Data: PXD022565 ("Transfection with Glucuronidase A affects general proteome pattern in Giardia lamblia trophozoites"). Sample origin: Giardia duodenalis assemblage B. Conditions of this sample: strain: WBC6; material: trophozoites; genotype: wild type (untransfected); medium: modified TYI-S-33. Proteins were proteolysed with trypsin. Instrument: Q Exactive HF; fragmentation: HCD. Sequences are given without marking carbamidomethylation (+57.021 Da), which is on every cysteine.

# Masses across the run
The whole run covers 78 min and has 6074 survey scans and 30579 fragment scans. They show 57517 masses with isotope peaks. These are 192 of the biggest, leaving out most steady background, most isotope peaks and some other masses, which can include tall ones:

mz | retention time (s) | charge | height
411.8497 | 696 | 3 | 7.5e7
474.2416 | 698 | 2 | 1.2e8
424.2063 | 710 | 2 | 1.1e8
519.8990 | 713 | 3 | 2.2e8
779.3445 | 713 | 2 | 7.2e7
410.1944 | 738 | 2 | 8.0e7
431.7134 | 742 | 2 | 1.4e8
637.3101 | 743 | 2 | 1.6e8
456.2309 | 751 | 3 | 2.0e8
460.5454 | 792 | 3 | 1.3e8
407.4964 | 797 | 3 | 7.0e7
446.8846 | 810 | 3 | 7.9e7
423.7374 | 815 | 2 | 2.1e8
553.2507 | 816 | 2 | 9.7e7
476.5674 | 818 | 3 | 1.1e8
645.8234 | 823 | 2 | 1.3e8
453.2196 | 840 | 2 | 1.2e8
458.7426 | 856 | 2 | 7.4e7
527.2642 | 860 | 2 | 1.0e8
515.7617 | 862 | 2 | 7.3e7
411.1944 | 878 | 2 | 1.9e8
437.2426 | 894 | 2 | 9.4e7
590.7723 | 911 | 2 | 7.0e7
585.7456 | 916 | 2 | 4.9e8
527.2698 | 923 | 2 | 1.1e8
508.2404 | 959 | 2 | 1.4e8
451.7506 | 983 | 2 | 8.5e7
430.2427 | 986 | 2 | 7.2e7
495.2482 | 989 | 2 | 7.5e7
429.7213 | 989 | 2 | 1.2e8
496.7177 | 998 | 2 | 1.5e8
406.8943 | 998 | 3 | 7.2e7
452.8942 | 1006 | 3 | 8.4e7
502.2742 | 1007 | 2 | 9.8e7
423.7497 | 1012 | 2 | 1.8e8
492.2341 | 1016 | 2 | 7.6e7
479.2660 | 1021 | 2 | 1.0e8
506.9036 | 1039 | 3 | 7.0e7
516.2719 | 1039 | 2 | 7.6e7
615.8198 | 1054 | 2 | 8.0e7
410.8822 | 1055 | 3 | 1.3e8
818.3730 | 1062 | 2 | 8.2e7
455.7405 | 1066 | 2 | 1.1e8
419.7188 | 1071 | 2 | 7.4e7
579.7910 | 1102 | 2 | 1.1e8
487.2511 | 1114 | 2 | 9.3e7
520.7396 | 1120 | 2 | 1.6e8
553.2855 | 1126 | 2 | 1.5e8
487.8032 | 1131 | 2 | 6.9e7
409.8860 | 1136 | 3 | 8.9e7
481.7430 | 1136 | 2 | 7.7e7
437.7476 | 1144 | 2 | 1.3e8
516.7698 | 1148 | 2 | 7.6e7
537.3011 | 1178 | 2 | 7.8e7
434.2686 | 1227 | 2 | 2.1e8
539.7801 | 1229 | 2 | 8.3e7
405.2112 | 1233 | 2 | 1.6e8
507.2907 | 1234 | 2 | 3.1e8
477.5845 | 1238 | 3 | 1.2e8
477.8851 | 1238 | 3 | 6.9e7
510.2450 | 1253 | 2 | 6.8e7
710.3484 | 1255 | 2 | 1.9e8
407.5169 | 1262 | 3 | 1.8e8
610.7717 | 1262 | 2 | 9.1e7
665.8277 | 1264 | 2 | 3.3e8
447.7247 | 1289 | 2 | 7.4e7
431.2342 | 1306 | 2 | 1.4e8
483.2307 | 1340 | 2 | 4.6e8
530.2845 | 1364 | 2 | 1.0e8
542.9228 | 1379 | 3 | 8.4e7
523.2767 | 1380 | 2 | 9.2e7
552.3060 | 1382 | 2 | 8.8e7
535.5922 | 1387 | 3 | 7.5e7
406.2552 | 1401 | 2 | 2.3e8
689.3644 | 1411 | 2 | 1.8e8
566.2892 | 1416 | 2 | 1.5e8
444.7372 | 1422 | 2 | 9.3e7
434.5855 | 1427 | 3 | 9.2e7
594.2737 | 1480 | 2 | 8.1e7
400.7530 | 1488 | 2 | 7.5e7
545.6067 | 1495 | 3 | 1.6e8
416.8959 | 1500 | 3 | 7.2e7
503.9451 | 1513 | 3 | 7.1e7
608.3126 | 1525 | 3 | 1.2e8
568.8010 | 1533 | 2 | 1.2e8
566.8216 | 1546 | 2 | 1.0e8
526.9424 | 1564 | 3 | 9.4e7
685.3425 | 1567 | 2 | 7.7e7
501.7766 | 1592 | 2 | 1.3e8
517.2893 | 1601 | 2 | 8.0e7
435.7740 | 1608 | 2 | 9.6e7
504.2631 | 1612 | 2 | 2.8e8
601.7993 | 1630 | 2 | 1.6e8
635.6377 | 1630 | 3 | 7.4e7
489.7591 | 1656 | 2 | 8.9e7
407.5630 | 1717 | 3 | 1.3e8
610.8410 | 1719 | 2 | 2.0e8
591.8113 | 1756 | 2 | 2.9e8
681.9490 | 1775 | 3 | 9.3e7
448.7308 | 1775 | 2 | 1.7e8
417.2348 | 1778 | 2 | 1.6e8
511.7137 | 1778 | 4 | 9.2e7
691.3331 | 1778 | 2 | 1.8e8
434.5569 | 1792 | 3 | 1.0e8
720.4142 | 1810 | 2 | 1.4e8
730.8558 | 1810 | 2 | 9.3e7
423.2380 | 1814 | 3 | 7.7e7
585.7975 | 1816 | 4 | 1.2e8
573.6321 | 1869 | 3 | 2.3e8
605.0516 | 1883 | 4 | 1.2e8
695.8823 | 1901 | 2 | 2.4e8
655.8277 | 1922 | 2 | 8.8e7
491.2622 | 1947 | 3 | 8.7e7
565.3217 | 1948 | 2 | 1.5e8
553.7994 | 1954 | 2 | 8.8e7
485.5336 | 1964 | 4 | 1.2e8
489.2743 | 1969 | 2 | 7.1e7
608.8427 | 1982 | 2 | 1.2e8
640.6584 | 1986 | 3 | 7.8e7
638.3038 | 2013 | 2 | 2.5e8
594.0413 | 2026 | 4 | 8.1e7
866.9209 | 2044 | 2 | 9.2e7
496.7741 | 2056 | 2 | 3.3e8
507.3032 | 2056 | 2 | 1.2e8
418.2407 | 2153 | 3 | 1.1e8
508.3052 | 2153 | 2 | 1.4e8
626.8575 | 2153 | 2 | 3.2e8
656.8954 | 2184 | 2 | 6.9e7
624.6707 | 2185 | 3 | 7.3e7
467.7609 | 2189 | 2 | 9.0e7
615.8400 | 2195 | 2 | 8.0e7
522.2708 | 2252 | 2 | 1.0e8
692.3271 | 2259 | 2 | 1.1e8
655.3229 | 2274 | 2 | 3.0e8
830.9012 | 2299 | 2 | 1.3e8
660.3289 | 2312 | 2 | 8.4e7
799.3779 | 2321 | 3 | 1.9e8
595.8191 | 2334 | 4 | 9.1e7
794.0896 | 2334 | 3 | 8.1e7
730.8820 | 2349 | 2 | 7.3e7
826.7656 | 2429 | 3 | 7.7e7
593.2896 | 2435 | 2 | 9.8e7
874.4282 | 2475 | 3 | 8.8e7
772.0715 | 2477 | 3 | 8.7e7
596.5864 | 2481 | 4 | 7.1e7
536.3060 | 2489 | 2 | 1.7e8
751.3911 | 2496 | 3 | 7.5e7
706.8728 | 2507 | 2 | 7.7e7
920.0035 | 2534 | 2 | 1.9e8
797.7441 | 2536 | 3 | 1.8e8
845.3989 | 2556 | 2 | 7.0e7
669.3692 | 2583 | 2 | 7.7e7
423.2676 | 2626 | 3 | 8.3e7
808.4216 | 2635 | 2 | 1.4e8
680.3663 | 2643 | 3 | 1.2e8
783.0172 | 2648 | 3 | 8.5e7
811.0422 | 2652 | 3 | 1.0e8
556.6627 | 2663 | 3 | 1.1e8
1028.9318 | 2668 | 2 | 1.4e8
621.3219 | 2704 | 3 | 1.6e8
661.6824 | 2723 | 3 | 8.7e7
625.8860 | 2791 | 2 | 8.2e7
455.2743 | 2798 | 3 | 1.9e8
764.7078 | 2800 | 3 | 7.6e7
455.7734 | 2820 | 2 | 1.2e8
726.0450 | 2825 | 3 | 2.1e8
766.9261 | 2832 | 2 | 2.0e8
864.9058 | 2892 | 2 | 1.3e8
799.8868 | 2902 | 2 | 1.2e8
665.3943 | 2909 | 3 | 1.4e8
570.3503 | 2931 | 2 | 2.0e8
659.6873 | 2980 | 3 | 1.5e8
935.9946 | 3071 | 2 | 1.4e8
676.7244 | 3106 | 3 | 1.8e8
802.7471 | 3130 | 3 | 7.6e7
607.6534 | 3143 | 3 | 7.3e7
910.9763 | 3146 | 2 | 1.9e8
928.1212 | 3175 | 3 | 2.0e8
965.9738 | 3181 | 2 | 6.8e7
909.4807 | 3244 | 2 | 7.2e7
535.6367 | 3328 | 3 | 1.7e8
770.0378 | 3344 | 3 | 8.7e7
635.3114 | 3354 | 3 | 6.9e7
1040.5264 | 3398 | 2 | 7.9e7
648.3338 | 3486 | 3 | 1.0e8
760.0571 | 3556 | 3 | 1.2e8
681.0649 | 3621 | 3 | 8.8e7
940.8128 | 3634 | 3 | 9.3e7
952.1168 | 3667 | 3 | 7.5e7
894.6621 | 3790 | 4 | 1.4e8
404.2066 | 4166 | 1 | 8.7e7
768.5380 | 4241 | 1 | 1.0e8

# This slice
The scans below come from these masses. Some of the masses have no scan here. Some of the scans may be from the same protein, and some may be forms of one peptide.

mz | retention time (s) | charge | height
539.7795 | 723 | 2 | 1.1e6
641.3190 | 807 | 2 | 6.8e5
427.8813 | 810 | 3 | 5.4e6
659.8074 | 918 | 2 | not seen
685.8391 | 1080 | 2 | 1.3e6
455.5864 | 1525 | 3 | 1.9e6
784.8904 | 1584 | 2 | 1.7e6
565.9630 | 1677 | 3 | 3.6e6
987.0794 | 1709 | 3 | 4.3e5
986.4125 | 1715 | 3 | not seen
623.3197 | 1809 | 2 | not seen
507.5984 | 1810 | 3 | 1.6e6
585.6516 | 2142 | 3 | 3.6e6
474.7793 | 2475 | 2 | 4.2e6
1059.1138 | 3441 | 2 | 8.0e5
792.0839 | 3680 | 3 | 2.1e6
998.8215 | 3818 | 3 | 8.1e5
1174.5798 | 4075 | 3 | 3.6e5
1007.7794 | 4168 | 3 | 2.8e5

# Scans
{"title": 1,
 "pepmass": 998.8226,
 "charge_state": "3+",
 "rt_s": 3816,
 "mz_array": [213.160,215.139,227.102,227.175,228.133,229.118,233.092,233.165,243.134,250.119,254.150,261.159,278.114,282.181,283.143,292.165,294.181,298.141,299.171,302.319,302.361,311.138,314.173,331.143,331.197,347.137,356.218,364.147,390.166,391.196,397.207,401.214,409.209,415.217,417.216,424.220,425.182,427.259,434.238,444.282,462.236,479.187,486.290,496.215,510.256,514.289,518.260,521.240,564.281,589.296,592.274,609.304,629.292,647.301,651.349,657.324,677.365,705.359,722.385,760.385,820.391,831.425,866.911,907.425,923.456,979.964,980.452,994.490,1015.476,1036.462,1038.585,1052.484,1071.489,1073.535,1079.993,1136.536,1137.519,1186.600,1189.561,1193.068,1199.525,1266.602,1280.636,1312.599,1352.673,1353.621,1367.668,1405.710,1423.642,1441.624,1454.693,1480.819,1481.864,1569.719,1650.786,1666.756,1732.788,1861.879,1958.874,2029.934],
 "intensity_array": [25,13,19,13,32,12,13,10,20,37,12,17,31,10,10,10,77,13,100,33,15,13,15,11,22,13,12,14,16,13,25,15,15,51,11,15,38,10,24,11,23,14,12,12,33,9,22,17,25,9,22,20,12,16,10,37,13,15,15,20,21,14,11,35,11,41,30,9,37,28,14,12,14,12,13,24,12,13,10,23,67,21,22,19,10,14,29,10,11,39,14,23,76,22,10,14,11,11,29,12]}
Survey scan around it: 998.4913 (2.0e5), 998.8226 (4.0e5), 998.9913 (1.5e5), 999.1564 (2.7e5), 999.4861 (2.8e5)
Likeliest peptide: ALNYFLLEAPEYKEIYESYFTDFK as its M+1 isotope - 99%
Marked peaks:
int LE-CO	215.139
int PE	227.102
int LL	227.175
int LN	228.133
int FL-CO	233.165
int LE	243.134
int NY-CO	250.119
int FL	261.159
int NY	278.114
int YF-CO	283.143
int YK	292.165
y2	294.181
int EAP	298.141
b3	299.171
int YF	311.138
int LEA	314.173
int LLE	356.218
int PEY	390.166
y3-H2O	391.196
y3	409.209
int YFL	424.220
int NYF	425.182
a4	434.238
b4	462.236
y4	510.256
int PEYK	518.260
b5-NH3	592.274
b5	609.304
int PEYKE	647.301
y5	657.324
b6-NH3	705.359
b6	722.385
int PEYKEI	760.385
y6	820.391
y13 2+	866.911
y7	907.425
y15 2+	979.964
y16 2+	1015.476
y8	1036.462
y17-NH3 2+	1071.489
y17 2+	1079.993
y18 2+	1136.536
y19 2+	1193.068
y9	1199.525
y20 2+	1266.602
y10	1312.599
y11-H2O	1423.642
y11	1441.624
y12	1569.719
y13	1732.788
y14	1861.879
y15	1958.874
y16	2029.934

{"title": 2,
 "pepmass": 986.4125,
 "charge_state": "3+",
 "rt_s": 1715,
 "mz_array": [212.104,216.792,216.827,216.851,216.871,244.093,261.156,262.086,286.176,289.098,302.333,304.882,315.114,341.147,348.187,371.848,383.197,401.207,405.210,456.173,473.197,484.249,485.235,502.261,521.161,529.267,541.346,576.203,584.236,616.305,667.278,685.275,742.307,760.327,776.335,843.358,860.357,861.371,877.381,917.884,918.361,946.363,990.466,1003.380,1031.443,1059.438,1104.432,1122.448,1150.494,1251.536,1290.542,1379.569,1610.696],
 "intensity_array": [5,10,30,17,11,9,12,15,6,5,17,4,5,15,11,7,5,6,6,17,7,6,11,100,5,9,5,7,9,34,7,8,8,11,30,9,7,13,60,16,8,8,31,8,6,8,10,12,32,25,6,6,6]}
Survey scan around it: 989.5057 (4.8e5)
Likeliest peptide: ALTDAGCATCTPAGDDQTCLTCNPGSNK as its M+1 isotope - 99%
Marked peaks:
int NP	212.104
int DQ	244.093
y2	261.156
int TC	262.086
b3	286.176
int AGC	289.098
int PAGD	341.147
y3	348.187
b4	401.207
y4	405.210
int PAGDD	456.173
y5-H2O	484.249
y5-NH3	485.235
y5	502.261
y6	616.305
b8	760.327
y7	776.335
b9-H2O	843.358
y8-NH3	860.357
b9	861.371
y8	877.381
y17 2+	917.884
y9	990.466
b11	1122.448
y10	1150.494
y11	1251.536
b13	1290.542

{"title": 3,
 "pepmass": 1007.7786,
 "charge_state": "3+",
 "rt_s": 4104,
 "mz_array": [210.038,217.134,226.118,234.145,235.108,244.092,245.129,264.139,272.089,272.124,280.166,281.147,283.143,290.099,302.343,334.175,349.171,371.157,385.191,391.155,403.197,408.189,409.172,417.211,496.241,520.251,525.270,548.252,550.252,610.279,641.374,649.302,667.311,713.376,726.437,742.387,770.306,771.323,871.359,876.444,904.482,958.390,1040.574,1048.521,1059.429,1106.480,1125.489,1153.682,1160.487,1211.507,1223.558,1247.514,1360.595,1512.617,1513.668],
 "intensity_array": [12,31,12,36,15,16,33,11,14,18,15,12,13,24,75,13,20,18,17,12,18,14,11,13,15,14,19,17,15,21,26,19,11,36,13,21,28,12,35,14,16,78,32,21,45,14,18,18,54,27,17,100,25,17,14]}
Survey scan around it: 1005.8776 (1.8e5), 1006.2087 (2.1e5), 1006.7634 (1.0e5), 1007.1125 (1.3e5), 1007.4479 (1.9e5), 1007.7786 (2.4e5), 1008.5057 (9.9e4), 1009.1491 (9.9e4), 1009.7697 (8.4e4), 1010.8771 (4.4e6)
Likeliest peptide: no confident match

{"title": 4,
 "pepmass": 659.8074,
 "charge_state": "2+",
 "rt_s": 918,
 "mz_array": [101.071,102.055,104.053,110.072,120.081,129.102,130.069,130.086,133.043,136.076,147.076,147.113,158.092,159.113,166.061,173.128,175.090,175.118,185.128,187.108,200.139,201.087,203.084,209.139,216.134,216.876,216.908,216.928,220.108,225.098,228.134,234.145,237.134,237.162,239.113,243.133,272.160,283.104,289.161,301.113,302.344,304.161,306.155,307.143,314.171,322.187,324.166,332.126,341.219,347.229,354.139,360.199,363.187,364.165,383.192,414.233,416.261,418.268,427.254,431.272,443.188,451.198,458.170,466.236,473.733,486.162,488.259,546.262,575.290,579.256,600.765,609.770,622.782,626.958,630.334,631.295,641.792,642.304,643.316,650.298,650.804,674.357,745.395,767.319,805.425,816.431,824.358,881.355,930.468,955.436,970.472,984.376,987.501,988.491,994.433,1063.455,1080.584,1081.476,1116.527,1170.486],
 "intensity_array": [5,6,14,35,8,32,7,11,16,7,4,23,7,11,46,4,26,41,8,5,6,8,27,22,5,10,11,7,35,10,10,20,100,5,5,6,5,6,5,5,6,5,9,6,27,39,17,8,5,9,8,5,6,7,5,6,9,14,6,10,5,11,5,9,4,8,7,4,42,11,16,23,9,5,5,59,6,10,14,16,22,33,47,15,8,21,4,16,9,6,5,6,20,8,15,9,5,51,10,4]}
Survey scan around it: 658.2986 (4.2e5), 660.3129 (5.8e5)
Likeliest peptide: MAEGNAAVSQANR - 90%
Marked peaks:
Q immonium	101.071
E immonium	102.055
M immonium	104.053
y1-NH3	158.092
a2	175.090
y1	175.118
b2	203.084
int EGN-H2O	283.104
y2	289.161
int EGN	301.113
b3	332.126
y3	360.199
b5-NH3	486.162
y4	488.259
y5	575.290
prec-H2O 2+	650.804
y6	674.357
y7	745.395
y8	816.431
y9	930.468
y10-NH3	970.472
y10	987.501
y11	1116.527
Another precursor seems to contribute: VHSLNGMGASGCK (2+, m/z 659.31): y1 147.113, b2 237.134, y2 307.143, b3 324.166, y3 364.165, y4 451.198, y6 579.256, y8 767.319, y9 881.355, y11 1081.476

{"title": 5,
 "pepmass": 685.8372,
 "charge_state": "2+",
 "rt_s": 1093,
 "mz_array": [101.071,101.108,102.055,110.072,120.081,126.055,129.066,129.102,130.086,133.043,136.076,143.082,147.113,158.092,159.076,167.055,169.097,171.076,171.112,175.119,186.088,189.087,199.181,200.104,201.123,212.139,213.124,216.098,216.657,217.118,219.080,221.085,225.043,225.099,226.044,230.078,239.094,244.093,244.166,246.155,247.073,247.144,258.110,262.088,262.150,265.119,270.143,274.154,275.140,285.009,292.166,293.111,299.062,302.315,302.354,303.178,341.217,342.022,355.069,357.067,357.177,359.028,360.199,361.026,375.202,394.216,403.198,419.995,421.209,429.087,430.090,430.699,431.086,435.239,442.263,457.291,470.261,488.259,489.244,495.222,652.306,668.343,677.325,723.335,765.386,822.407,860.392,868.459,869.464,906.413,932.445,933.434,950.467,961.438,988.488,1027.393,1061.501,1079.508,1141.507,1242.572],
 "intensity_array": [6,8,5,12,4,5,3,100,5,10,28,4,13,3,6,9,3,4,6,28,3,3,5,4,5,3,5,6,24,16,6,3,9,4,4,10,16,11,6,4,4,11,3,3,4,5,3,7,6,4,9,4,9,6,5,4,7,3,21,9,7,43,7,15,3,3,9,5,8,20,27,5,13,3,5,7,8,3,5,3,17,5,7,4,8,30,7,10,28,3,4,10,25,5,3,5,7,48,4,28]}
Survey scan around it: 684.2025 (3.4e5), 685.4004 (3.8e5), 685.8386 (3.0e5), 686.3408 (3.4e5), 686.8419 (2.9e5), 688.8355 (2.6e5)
Likeliest peptide: KYEQGLYENAR - 99%
Marked peaks:
Q immonium	101.071
a1	101.108
E immonium	102.055
Y immonium	136.076
y1-NH3	158.092
y1	175.119
y2	246.155
b2-H2O	274.154
b2-NH3	275.140
b2	292.166
y3	360.199
b3-H2O	403.198
b3	421.209
y4	489.244
y5	652.306
prec-NH3 2+	677.325
y6	765.386
y7	822.407
y8-H2O	932.445
y8-NH3	933.434
y8	950.467
y9-H2O	1061.501
y9	1079.508
y10	1242.572

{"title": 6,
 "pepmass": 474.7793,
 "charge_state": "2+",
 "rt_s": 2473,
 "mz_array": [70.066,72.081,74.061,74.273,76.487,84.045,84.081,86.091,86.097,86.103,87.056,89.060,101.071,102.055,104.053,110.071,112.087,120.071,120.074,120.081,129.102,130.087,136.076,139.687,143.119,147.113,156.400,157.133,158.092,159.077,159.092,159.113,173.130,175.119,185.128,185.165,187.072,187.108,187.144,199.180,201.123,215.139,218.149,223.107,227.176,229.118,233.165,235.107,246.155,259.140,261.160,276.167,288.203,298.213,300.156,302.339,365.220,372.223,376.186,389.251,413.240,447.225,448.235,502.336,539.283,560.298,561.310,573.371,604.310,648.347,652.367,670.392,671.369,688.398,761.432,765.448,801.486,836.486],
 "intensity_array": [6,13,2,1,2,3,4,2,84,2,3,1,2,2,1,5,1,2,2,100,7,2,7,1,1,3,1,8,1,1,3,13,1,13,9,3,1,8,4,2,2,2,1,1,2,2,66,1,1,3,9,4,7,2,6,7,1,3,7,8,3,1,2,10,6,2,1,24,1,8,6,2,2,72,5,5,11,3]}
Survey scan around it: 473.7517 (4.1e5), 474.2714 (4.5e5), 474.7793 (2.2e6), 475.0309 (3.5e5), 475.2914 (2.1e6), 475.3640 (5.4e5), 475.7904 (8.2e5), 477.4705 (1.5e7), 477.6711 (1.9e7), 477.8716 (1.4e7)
Likeliest peptide: FLDALLTR - 99%
Marked peaks:
T immonium	74.061
L/I immonium	86.097
R-NH3 immonium	112.087
F immonium	120.081
int AL-CO	157.133
y1-NH3	158.092
int DA-CO	159.077
y1	175.119
int AL	185.128
int DA	187.072
int LT-CO	187.144
int LL-CO	199.180
int LD-CO	201.123
int LT	215.139
int LL	227.176
int LD	229.118
a2	233.165
y2-NH3	259.140
b2	261.160
y2	276.167
int ALL	298.213
int LDA	300.156
y3-NH3	372.223
b3	376.186
y3	389.251
int LDAL	413.240
b4	447.225
y4	502.336
y5	573.371
y6-H2O	670.392
y6-NH3	671.369
y6	688.398
y7	801.486

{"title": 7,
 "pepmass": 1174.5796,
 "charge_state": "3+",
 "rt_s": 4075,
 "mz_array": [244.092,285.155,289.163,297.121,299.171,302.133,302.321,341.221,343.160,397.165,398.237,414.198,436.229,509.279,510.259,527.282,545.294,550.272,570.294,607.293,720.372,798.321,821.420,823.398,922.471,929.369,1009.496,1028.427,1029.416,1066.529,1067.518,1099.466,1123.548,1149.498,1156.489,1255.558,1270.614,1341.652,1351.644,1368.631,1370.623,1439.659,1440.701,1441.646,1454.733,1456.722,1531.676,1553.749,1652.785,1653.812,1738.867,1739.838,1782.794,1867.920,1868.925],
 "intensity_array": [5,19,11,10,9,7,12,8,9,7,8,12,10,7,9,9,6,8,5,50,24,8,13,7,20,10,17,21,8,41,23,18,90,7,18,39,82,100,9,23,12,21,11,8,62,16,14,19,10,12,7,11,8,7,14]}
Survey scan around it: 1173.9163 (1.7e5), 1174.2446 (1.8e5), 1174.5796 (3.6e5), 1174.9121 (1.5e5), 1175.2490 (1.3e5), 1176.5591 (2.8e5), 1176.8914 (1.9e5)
Likeliest peptide: VSDMPMHMVAGVLANVEGQVIAFGGSTTLGNFNR as its M+2 isotope - 98%
Marked peaks:
int ANV	285.155
y2	289.163
int LAN	299.171
b3	302.133
int NVE	343.160
int VLAN	398.237
int ANVE	414.198
y3	436.229
y4	550.272
y5	607.293
y6	720.372
b7	798.321
y7	821.420
y8	922.471
b8	929.369
y9	1009.496
b9	1028.427
y10	1066.529
y21-H2O 2+	1067.518
b10	1099.466
y11	1123.548
b11	1156.489
b12	1255.558
y12	1270.614
y13	1341.652
b13	1368.631
b14	1439.659
y14	1454.733
b15	1553.749
b16	1652.785
y17	1738.867
y18	1867.920
y18 M+1	1868.925

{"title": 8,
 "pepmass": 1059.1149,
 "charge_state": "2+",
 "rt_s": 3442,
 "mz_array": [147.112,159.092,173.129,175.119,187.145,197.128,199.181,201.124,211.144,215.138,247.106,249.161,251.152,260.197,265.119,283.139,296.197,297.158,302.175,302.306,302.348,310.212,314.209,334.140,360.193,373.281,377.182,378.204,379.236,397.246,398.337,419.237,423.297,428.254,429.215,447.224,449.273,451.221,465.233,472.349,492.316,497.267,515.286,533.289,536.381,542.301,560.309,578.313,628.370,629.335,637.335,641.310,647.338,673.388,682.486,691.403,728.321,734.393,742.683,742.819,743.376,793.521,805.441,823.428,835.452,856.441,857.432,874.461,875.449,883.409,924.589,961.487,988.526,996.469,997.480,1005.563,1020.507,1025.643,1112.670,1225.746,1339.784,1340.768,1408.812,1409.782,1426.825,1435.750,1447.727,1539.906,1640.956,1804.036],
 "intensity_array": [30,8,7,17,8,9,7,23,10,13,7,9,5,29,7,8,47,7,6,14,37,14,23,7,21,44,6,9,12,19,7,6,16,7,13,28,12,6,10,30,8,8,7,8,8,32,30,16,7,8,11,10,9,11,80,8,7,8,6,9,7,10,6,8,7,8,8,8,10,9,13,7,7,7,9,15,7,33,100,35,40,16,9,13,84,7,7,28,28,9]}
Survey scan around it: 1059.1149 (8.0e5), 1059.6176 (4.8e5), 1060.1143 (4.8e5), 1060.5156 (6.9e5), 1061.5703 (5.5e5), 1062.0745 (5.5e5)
Likeliest peptide: LSLYTLSNLSTNQPLVLLK - 50% / LSLYTLSNLSTNQPIVLLK - 50%
These differ only by I and L, which have the same mass.
Marked peaks, taking the likeliest candidate:
y1	147.112
a2	173.129
int TL-CO	187.145
int TL-H2O	197.128
b2	201.124
int PL	211.144
int TL	215.138
int YT-H2O	247.106
y2	260.197
int YT	265.119
b3-H2O	296.197
int PLV	310.212
b3	314.209
int LYT-H2O	360.193
y3	373.281
int LYT	378.204
int PLVL	423.297
int LSNL	428.254
int SLYT	465.233
y4	472.349
int PLVLL	536.381
b5-H2O	560.309
b5	578.313
b6-H2O	673.388
y6	682.486
b6	691.403
y7-NH3	793.521
b8-H2O	874.461
b8-NH3	875.449
y8	924.589
b9-NH3	988.526
b9	1005.563
y9	1025.643
y10	1112.670
y11	1225.746
y12	1339.784
y13-H2O	1408.812
y13	1426.825
b13	1435.750
y14	1539.906
y15	1640.956
y16	1804.036

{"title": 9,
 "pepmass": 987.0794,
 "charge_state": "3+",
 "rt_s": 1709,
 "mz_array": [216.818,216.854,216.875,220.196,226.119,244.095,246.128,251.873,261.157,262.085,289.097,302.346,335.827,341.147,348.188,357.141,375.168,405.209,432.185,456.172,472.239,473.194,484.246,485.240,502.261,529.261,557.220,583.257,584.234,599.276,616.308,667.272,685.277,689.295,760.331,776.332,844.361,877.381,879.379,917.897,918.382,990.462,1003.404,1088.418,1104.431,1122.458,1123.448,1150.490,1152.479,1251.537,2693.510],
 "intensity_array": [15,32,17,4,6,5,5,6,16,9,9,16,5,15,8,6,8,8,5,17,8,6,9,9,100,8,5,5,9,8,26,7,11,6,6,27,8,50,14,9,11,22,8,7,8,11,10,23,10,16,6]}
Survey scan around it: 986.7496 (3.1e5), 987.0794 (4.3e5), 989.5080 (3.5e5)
Likeliest peptide: ALTDAGCATCTPAGDDQTCLTCNPGSNK as its M+3 isotope - 95%
Marked peaks:
int PAG	226.119
int DQ	244.095
y2	261.157
int TC	262.085
int AGC	289.097
int PAGD	341.147
y3	348.188
int TCL	375.168
y4	405.209
int PAGDD	456.172
b5	472.239
y5-H2O	484.246
y5-NH3	485.240
y5	502.261
b6	529.261
int PAGDDQ	584.234
y6-NH3	599.276
y6	616.308
b7	689.295
b8	760.331
y7	776.332
y8	877.381
y17 2+	917.897
y9	990.462
b10-H2O	1003.404
b11-H2O	1104.431
b11	1122.458
y10	1150.490
y11	1251.537

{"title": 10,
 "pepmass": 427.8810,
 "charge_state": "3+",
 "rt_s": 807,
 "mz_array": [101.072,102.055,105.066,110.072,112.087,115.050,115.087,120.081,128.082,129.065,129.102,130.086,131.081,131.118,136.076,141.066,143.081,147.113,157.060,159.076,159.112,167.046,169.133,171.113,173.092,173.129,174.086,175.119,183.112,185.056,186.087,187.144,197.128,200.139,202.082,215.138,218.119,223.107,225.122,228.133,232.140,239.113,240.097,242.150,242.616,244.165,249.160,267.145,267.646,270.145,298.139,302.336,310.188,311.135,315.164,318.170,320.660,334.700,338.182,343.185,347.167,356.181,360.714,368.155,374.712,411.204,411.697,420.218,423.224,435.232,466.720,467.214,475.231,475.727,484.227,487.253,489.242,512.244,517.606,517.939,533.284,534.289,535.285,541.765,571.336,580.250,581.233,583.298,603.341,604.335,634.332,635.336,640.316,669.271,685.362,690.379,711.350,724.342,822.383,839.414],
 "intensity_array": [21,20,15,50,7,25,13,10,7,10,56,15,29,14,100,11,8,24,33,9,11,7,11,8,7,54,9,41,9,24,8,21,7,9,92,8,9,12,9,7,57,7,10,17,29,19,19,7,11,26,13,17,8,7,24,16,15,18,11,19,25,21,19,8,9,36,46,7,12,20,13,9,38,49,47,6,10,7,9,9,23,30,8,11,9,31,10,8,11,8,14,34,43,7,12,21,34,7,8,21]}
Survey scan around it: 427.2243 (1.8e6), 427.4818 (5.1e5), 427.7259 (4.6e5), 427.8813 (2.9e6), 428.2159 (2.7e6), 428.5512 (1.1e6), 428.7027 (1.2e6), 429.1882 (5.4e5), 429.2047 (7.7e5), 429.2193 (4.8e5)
Likeliest peptide: SNLQQAGVHDGR - 99%
Marked peaks:
Q immonium	101.072
H immonium	110.072
R-NH3 immonium	112.087
y3 2+	174.086
y1	175.119
b2-NH3	185.056
b2	202.082
int AGV	228.133
y2	232.140
y4 2+	242.616
b3-NH3	298.139
b3	315.164
y6 2+	320.660
y3	347.167
y7 2+	356.181
y8-H2O 2+	411.204
y8-NH3 2+	411.697
y9-H2O 2+	475.231
y9-NH3 2+	475.727
y4	484.227
y5	583.298
y6	640.316
y7	711.350
y8-NH3	822.383
y8	839.414

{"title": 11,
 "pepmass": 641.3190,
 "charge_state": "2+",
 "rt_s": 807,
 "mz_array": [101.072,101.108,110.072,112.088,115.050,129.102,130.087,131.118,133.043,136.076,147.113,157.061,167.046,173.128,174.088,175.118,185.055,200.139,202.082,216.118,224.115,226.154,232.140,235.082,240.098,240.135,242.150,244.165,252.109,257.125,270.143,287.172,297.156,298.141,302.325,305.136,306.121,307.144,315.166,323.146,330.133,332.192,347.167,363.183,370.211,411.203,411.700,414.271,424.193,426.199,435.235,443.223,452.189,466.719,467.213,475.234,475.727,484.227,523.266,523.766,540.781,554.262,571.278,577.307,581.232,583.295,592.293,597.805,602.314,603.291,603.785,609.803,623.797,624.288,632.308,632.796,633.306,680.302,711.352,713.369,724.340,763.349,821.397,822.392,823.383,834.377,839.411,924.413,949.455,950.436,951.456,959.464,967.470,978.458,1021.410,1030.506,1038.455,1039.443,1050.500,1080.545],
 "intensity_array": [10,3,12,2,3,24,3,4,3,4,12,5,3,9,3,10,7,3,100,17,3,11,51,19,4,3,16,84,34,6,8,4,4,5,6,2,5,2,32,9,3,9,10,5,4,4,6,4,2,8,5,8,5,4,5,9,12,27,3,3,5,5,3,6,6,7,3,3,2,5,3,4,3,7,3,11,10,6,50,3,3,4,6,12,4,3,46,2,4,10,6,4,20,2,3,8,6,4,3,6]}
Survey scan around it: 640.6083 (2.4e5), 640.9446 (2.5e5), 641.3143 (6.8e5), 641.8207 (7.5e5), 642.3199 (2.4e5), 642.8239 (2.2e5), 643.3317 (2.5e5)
The same neutral mass as scan 10, at another charge and at about the same time. Shared peaks include scan 10's b3, y1, y2, y3, y4, y5, y7 and y8.
Likeliest peptide: SNLQQAGVHDGR - 99%
Marked peaks:
Q immonium	101.072
H immonium	110.072
R-NH3 immonium	112.088
a2	174.088
y1	175.118
b2-NH3	185.055
b2	202.082
y2	232.140
int LQ	242.150
int QQ	257.125
a3	287.172
b3-H2O	297.156
b3-NH3	298.141
b3	315.166
y3	347.167
int LQQ	370.211
y8-H2O 2+	411.203
y8-NH3 2+	411.700
b4-NH3	426.199
b4	443.223
y9-H2O 2+	475.234
y9-NH3 2+	475.727
y4	484.227
y10 2+	540.781
b11 2+	554.262
b5	571.278
y5	583.295
y11 2+	597.805
prec-H2O 2+	632.308
y7	711.352
y8-H2O	821.397
y8-NH3	822.392
y8	839.411
y9-H2O	949.455
y9-NH3	950.436
y9	967.470
b10	1050.500
y10	1080.545

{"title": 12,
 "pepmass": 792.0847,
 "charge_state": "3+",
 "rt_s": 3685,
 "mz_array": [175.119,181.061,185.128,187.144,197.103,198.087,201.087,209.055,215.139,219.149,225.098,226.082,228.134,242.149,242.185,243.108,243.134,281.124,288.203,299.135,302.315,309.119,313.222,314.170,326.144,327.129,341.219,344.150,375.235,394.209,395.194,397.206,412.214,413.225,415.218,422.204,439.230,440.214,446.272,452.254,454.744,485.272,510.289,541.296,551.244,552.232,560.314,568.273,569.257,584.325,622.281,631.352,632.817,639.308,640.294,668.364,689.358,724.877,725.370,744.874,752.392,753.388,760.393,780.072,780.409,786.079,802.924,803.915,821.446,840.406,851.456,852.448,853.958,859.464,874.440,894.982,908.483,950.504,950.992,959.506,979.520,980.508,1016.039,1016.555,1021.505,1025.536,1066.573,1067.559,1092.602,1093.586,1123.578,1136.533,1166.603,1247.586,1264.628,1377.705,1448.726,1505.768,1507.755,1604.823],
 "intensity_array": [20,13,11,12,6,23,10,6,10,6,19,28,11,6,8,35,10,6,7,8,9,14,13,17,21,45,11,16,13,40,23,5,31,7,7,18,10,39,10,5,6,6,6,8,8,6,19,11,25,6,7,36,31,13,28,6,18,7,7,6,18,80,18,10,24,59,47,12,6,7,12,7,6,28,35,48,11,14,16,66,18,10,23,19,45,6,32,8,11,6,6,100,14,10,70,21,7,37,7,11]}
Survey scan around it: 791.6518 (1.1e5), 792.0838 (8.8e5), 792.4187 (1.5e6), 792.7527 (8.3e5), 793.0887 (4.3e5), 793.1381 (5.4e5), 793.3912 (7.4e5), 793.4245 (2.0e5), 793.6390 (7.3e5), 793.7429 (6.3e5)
Likeliest peptide: QNTIEALVGAIKDFNEANASLR - 99%
Marked peaks:
y1	175.119
int AL	185.128
int TI-CO	187.144
int EA	201.087
int TI	215.139
b2-H2O	225.098
b2-NH3	226.082
int VGA	228.134
int GAI	242.149
int IK	242.185
b2	243.108
int IE	243.134
y2	288.203
int AIK	313.222
int IEA	314.170
b3-H2O	326.144
b3-NH3	327.129
int ALVG	341.219
y3	375.235
int TIEA	415.218
b4-H2O	439.230
b4-NH3	440.214
y4	446.272
y5	560.314
b5-H2O	568.273
b5-NH3	569.257
y6	631.352
y11 2+	632.817
b6-H2O	639.308
b6-NH3	640.294
b13-H2O 2+	668.364
y12 2+	689.358
y13 2+	724.877
y14-NH3 2+	744.874
b7-H2O	752.392
y14 2+	753.388
y7	760.393
prec-H2O 3+	786.079
y15 2+	802.924
b8-H2O	851.456
b8-NH3	852.448
y16 2+	859.464
y8	874.440
y17 2+	894.982
b9-H2O	908.483
y18-H2O 2+	950.504
y18-NH3 2+	950.992
y18 2+	959.506
b10-H2O	979.520
b10-NH3	980.508
y19 2+	1016.039
y9	1021.505
y20 2+	1066.573
b11-H2O	1092.602
b11-NH3	1093.586
y10	1136.533
y11	1264.628
y12	1377.705
y14	1505.768
y15	1604.823

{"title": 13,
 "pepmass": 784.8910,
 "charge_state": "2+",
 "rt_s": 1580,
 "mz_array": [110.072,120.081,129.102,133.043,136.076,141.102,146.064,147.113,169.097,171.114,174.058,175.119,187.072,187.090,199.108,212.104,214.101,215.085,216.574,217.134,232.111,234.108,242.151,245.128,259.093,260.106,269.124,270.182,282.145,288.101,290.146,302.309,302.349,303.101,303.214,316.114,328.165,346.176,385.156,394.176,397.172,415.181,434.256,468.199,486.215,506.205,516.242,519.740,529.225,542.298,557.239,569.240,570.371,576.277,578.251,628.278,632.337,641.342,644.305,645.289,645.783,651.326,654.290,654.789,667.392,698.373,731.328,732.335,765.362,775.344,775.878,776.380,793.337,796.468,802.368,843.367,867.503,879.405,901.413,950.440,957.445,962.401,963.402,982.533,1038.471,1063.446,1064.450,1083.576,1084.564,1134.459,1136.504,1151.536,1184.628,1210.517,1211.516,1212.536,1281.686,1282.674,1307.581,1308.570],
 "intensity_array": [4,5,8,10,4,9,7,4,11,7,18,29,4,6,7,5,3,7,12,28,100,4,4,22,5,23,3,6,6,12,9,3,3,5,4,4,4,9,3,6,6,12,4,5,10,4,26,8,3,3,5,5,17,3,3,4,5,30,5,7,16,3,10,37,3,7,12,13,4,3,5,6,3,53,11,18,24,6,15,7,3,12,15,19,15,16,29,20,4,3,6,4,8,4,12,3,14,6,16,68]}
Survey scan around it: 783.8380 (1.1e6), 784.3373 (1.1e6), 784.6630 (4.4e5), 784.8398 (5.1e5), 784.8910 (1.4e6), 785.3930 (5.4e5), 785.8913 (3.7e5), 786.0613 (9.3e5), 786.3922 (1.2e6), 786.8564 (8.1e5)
Likeliest peptide: [Acetyl]-MNPTTDAPEPAVKR - 99%
Marked peaks:
a1	146.064
b1	174.058
y1	175.119
a2	260.106
b2	288.101
y2	303.214
b3	385.156
int PTTD	415.181
y8 2+	434.256
y10 2+	542.298
b5-H2O	569.240
y5	570.371
y12-H2O 2+	632.337
y12 2+	641.342
y13 2+	698.373
prec-H2O 2+	775.878
prec-NH3 2+	776.380
y7	796.468
y8	867.503
y9	982.533
y10	1083.576
y11	1184.628
y12	1281.686
Another precursor seems to contribute: CVPFTCASQPEDR (2+, m/z 783.84): y2 290.146, y4 516.242, y5 644.305, y6 731.328, y7 802.368, y8 962.401, y9 1063.446, y10 1210.517

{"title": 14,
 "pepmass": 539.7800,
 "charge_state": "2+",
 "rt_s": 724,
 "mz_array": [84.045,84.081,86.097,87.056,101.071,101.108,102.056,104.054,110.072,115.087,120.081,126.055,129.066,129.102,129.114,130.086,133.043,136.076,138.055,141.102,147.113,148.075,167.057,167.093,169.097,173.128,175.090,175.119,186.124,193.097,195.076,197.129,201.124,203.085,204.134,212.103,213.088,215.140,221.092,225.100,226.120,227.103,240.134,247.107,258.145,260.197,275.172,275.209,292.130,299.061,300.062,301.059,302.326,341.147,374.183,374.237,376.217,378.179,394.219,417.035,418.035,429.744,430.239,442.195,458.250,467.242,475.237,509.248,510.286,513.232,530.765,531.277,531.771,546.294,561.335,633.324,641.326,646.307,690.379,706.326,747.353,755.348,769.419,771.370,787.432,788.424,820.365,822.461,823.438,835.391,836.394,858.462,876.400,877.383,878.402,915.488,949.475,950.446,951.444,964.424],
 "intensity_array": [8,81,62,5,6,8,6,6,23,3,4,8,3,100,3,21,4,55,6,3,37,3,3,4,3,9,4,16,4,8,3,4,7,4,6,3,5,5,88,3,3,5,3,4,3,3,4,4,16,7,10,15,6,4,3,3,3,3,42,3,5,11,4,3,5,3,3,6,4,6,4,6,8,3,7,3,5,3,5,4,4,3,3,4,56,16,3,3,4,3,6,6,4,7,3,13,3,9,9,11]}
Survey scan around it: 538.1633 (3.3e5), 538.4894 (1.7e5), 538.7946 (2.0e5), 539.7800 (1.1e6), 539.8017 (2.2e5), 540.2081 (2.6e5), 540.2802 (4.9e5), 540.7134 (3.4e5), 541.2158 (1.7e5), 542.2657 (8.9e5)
Likeliest peptide: YGAPENTAKK - 99%
Marked peaks:
E-H2O immonium	84.045
K-NH3 immonium	84.081
N immonium	87.056
K immonium	101.108
E immonium	102.056
y1-H2O	129.102
y1-NH3	130.086
Y immonium	136.076
y1	147.113
a2	193.097
b2	221.092
int GAP	226.120
y2	275.209
b3	292.130
int PEN	341.147
y7 2+	394.219
int PENT	442.195
y9 2+	458.250
int PENTA	513.232
y5	561.335
int PENTAK	641.326
y6	690.379
y7-H2O	769.419
y7	787.432
y8	858.462
y9	915.488

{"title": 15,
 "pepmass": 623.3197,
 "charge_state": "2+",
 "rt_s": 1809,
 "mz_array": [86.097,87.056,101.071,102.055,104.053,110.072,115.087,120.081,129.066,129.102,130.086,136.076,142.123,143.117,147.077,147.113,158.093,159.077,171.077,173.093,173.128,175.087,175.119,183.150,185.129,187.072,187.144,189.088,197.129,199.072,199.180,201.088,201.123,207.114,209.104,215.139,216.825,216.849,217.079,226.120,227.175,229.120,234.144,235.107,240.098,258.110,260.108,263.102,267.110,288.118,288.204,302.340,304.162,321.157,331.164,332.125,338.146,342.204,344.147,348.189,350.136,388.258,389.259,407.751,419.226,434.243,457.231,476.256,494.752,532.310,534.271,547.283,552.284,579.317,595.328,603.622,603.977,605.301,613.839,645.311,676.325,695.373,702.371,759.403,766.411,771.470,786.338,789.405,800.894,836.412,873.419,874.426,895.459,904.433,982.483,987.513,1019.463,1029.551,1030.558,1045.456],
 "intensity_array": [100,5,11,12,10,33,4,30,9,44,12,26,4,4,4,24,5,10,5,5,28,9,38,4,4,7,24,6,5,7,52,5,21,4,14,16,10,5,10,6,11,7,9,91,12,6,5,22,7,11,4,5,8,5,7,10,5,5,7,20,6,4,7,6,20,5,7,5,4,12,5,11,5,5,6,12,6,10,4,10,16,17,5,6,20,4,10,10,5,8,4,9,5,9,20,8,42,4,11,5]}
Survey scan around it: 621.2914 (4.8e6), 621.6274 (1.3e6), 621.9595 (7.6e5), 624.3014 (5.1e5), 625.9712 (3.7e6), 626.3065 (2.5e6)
Likeliest peptide: LIDDLEATAER - 99%
Marked peaks:
L/I immonium	86.097
E immonium	102.055
y1-NH3	158.093
y1	175.119
a2	199.180
b2	227.175
y2	304.162
b3	342.204
int IDD	344.147
b4	457.231
y5	547.283
y6	676.325
y7	789.405
y8	904.433
y9	1019.463

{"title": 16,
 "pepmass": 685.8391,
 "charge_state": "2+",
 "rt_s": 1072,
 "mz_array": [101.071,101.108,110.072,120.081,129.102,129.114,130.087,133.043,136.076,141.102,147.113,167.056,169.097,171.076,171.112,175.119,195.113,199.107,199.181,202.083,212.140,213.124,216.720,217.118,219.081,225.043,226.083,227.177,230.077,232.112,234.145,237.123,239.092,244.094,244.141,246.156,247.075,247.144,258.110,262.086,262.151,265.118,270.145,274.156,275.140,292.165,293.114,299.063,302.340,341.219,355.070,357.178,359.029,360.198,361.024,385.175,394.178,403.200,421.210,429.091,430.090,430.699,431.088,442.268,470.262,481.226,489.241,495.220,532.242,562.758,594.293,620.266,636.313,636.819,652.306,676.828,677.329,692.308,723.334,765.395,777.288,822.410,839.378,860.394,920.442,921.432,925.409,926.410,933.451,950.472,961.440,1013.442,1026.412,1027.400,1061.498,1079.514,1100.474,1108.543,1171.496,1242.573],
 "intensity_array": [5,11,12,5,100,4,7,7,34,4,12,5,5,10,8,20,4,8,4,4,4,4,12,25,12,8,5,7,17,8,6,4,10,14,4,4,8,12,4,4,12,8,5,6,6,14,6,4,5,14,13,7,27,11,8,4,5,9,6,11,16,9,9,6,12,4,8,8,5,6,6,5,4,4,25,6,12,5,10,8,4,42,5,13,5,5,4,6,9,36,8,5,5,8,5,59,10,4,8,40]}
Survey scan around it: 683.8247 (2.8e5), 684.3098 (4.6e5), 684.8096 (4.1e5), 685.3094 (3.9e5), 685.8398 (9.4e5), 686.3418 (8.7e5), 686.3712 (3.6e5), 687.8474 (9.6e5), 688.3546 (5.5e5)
Same precursor as scan 5 and at about the same time. Recurring here: scan 5's y3, y4, y5, y6, y7, y8, y9 and y10.
Likeliest peptide: KYEQGLYENAR - 99%
Marked peaks:
Q immonium	101.071
a1	101.108
R immonium	129.114
Y immonium	136.076
y1	175.119
y2	246.156
b2-H2O	274.156
b2-NH3	275.140
b2	292.165
y3	360.198
b3-H2O	403.200
b3	421.210
y4	489.241
b4-NH3	532.242
y5	652.306
prec-H2O 2+	676.828
prec-NH3 2+	677.329
y6	765.395
y7	822.410
y8-NH3	933.451
y8	950.472
y9-H2O	1061.498
y9	1079.514
y10	1242.573

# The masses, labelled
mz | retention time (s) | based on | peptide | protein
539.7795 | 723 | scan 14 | YGAPENTAKK | -
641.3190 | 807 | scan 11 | SNLQQAGVHDGR | -
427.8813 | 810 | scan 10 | SNLQQAGVHDGR | -
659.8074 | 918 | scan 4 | MAEGNAAVSQANR | -
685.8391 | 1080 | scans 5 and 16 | KYEQGLYENAR | -
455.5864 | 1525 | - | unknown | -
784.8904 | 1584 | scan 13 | [Acetyl]-MNPTTDAPEPAVKR | -
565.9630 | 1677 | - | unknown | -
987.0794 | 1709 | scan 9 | ALTDAGCATCTPAGDDQTCLTCNPGSNK as its M+3 isotope | -
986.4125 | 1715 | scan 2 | ALTDAGCATCTPAGDDQTCLTCNPGSNK as its M+1 isotope | -
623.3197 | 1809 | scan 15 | LIDDLEATAER | -
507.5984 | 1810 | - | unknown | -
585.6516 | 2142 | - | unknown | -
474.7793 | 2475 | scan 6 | FLDALLTR | -
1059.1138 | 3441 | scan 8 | LSLYTLSNLSTNQPLVLLK (I or L uncertain) | -
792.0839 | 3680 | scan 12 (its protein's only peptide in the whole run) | QNTIEALVGAIKDFNEANASLR | Chromosome segregation protein SMC (A0A132NMZ2) (rests on one peptide)
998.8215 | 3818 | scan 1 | ALNYFLLEAPEYKEIYESYFTDFK as its M+1 isotope | -
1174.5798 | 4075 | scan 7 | VSDMPMHMVAGVLANVEGQVIAFGGSTTLGNFNR as its M+2 isotope | -
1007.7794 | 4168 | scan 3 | unknown | -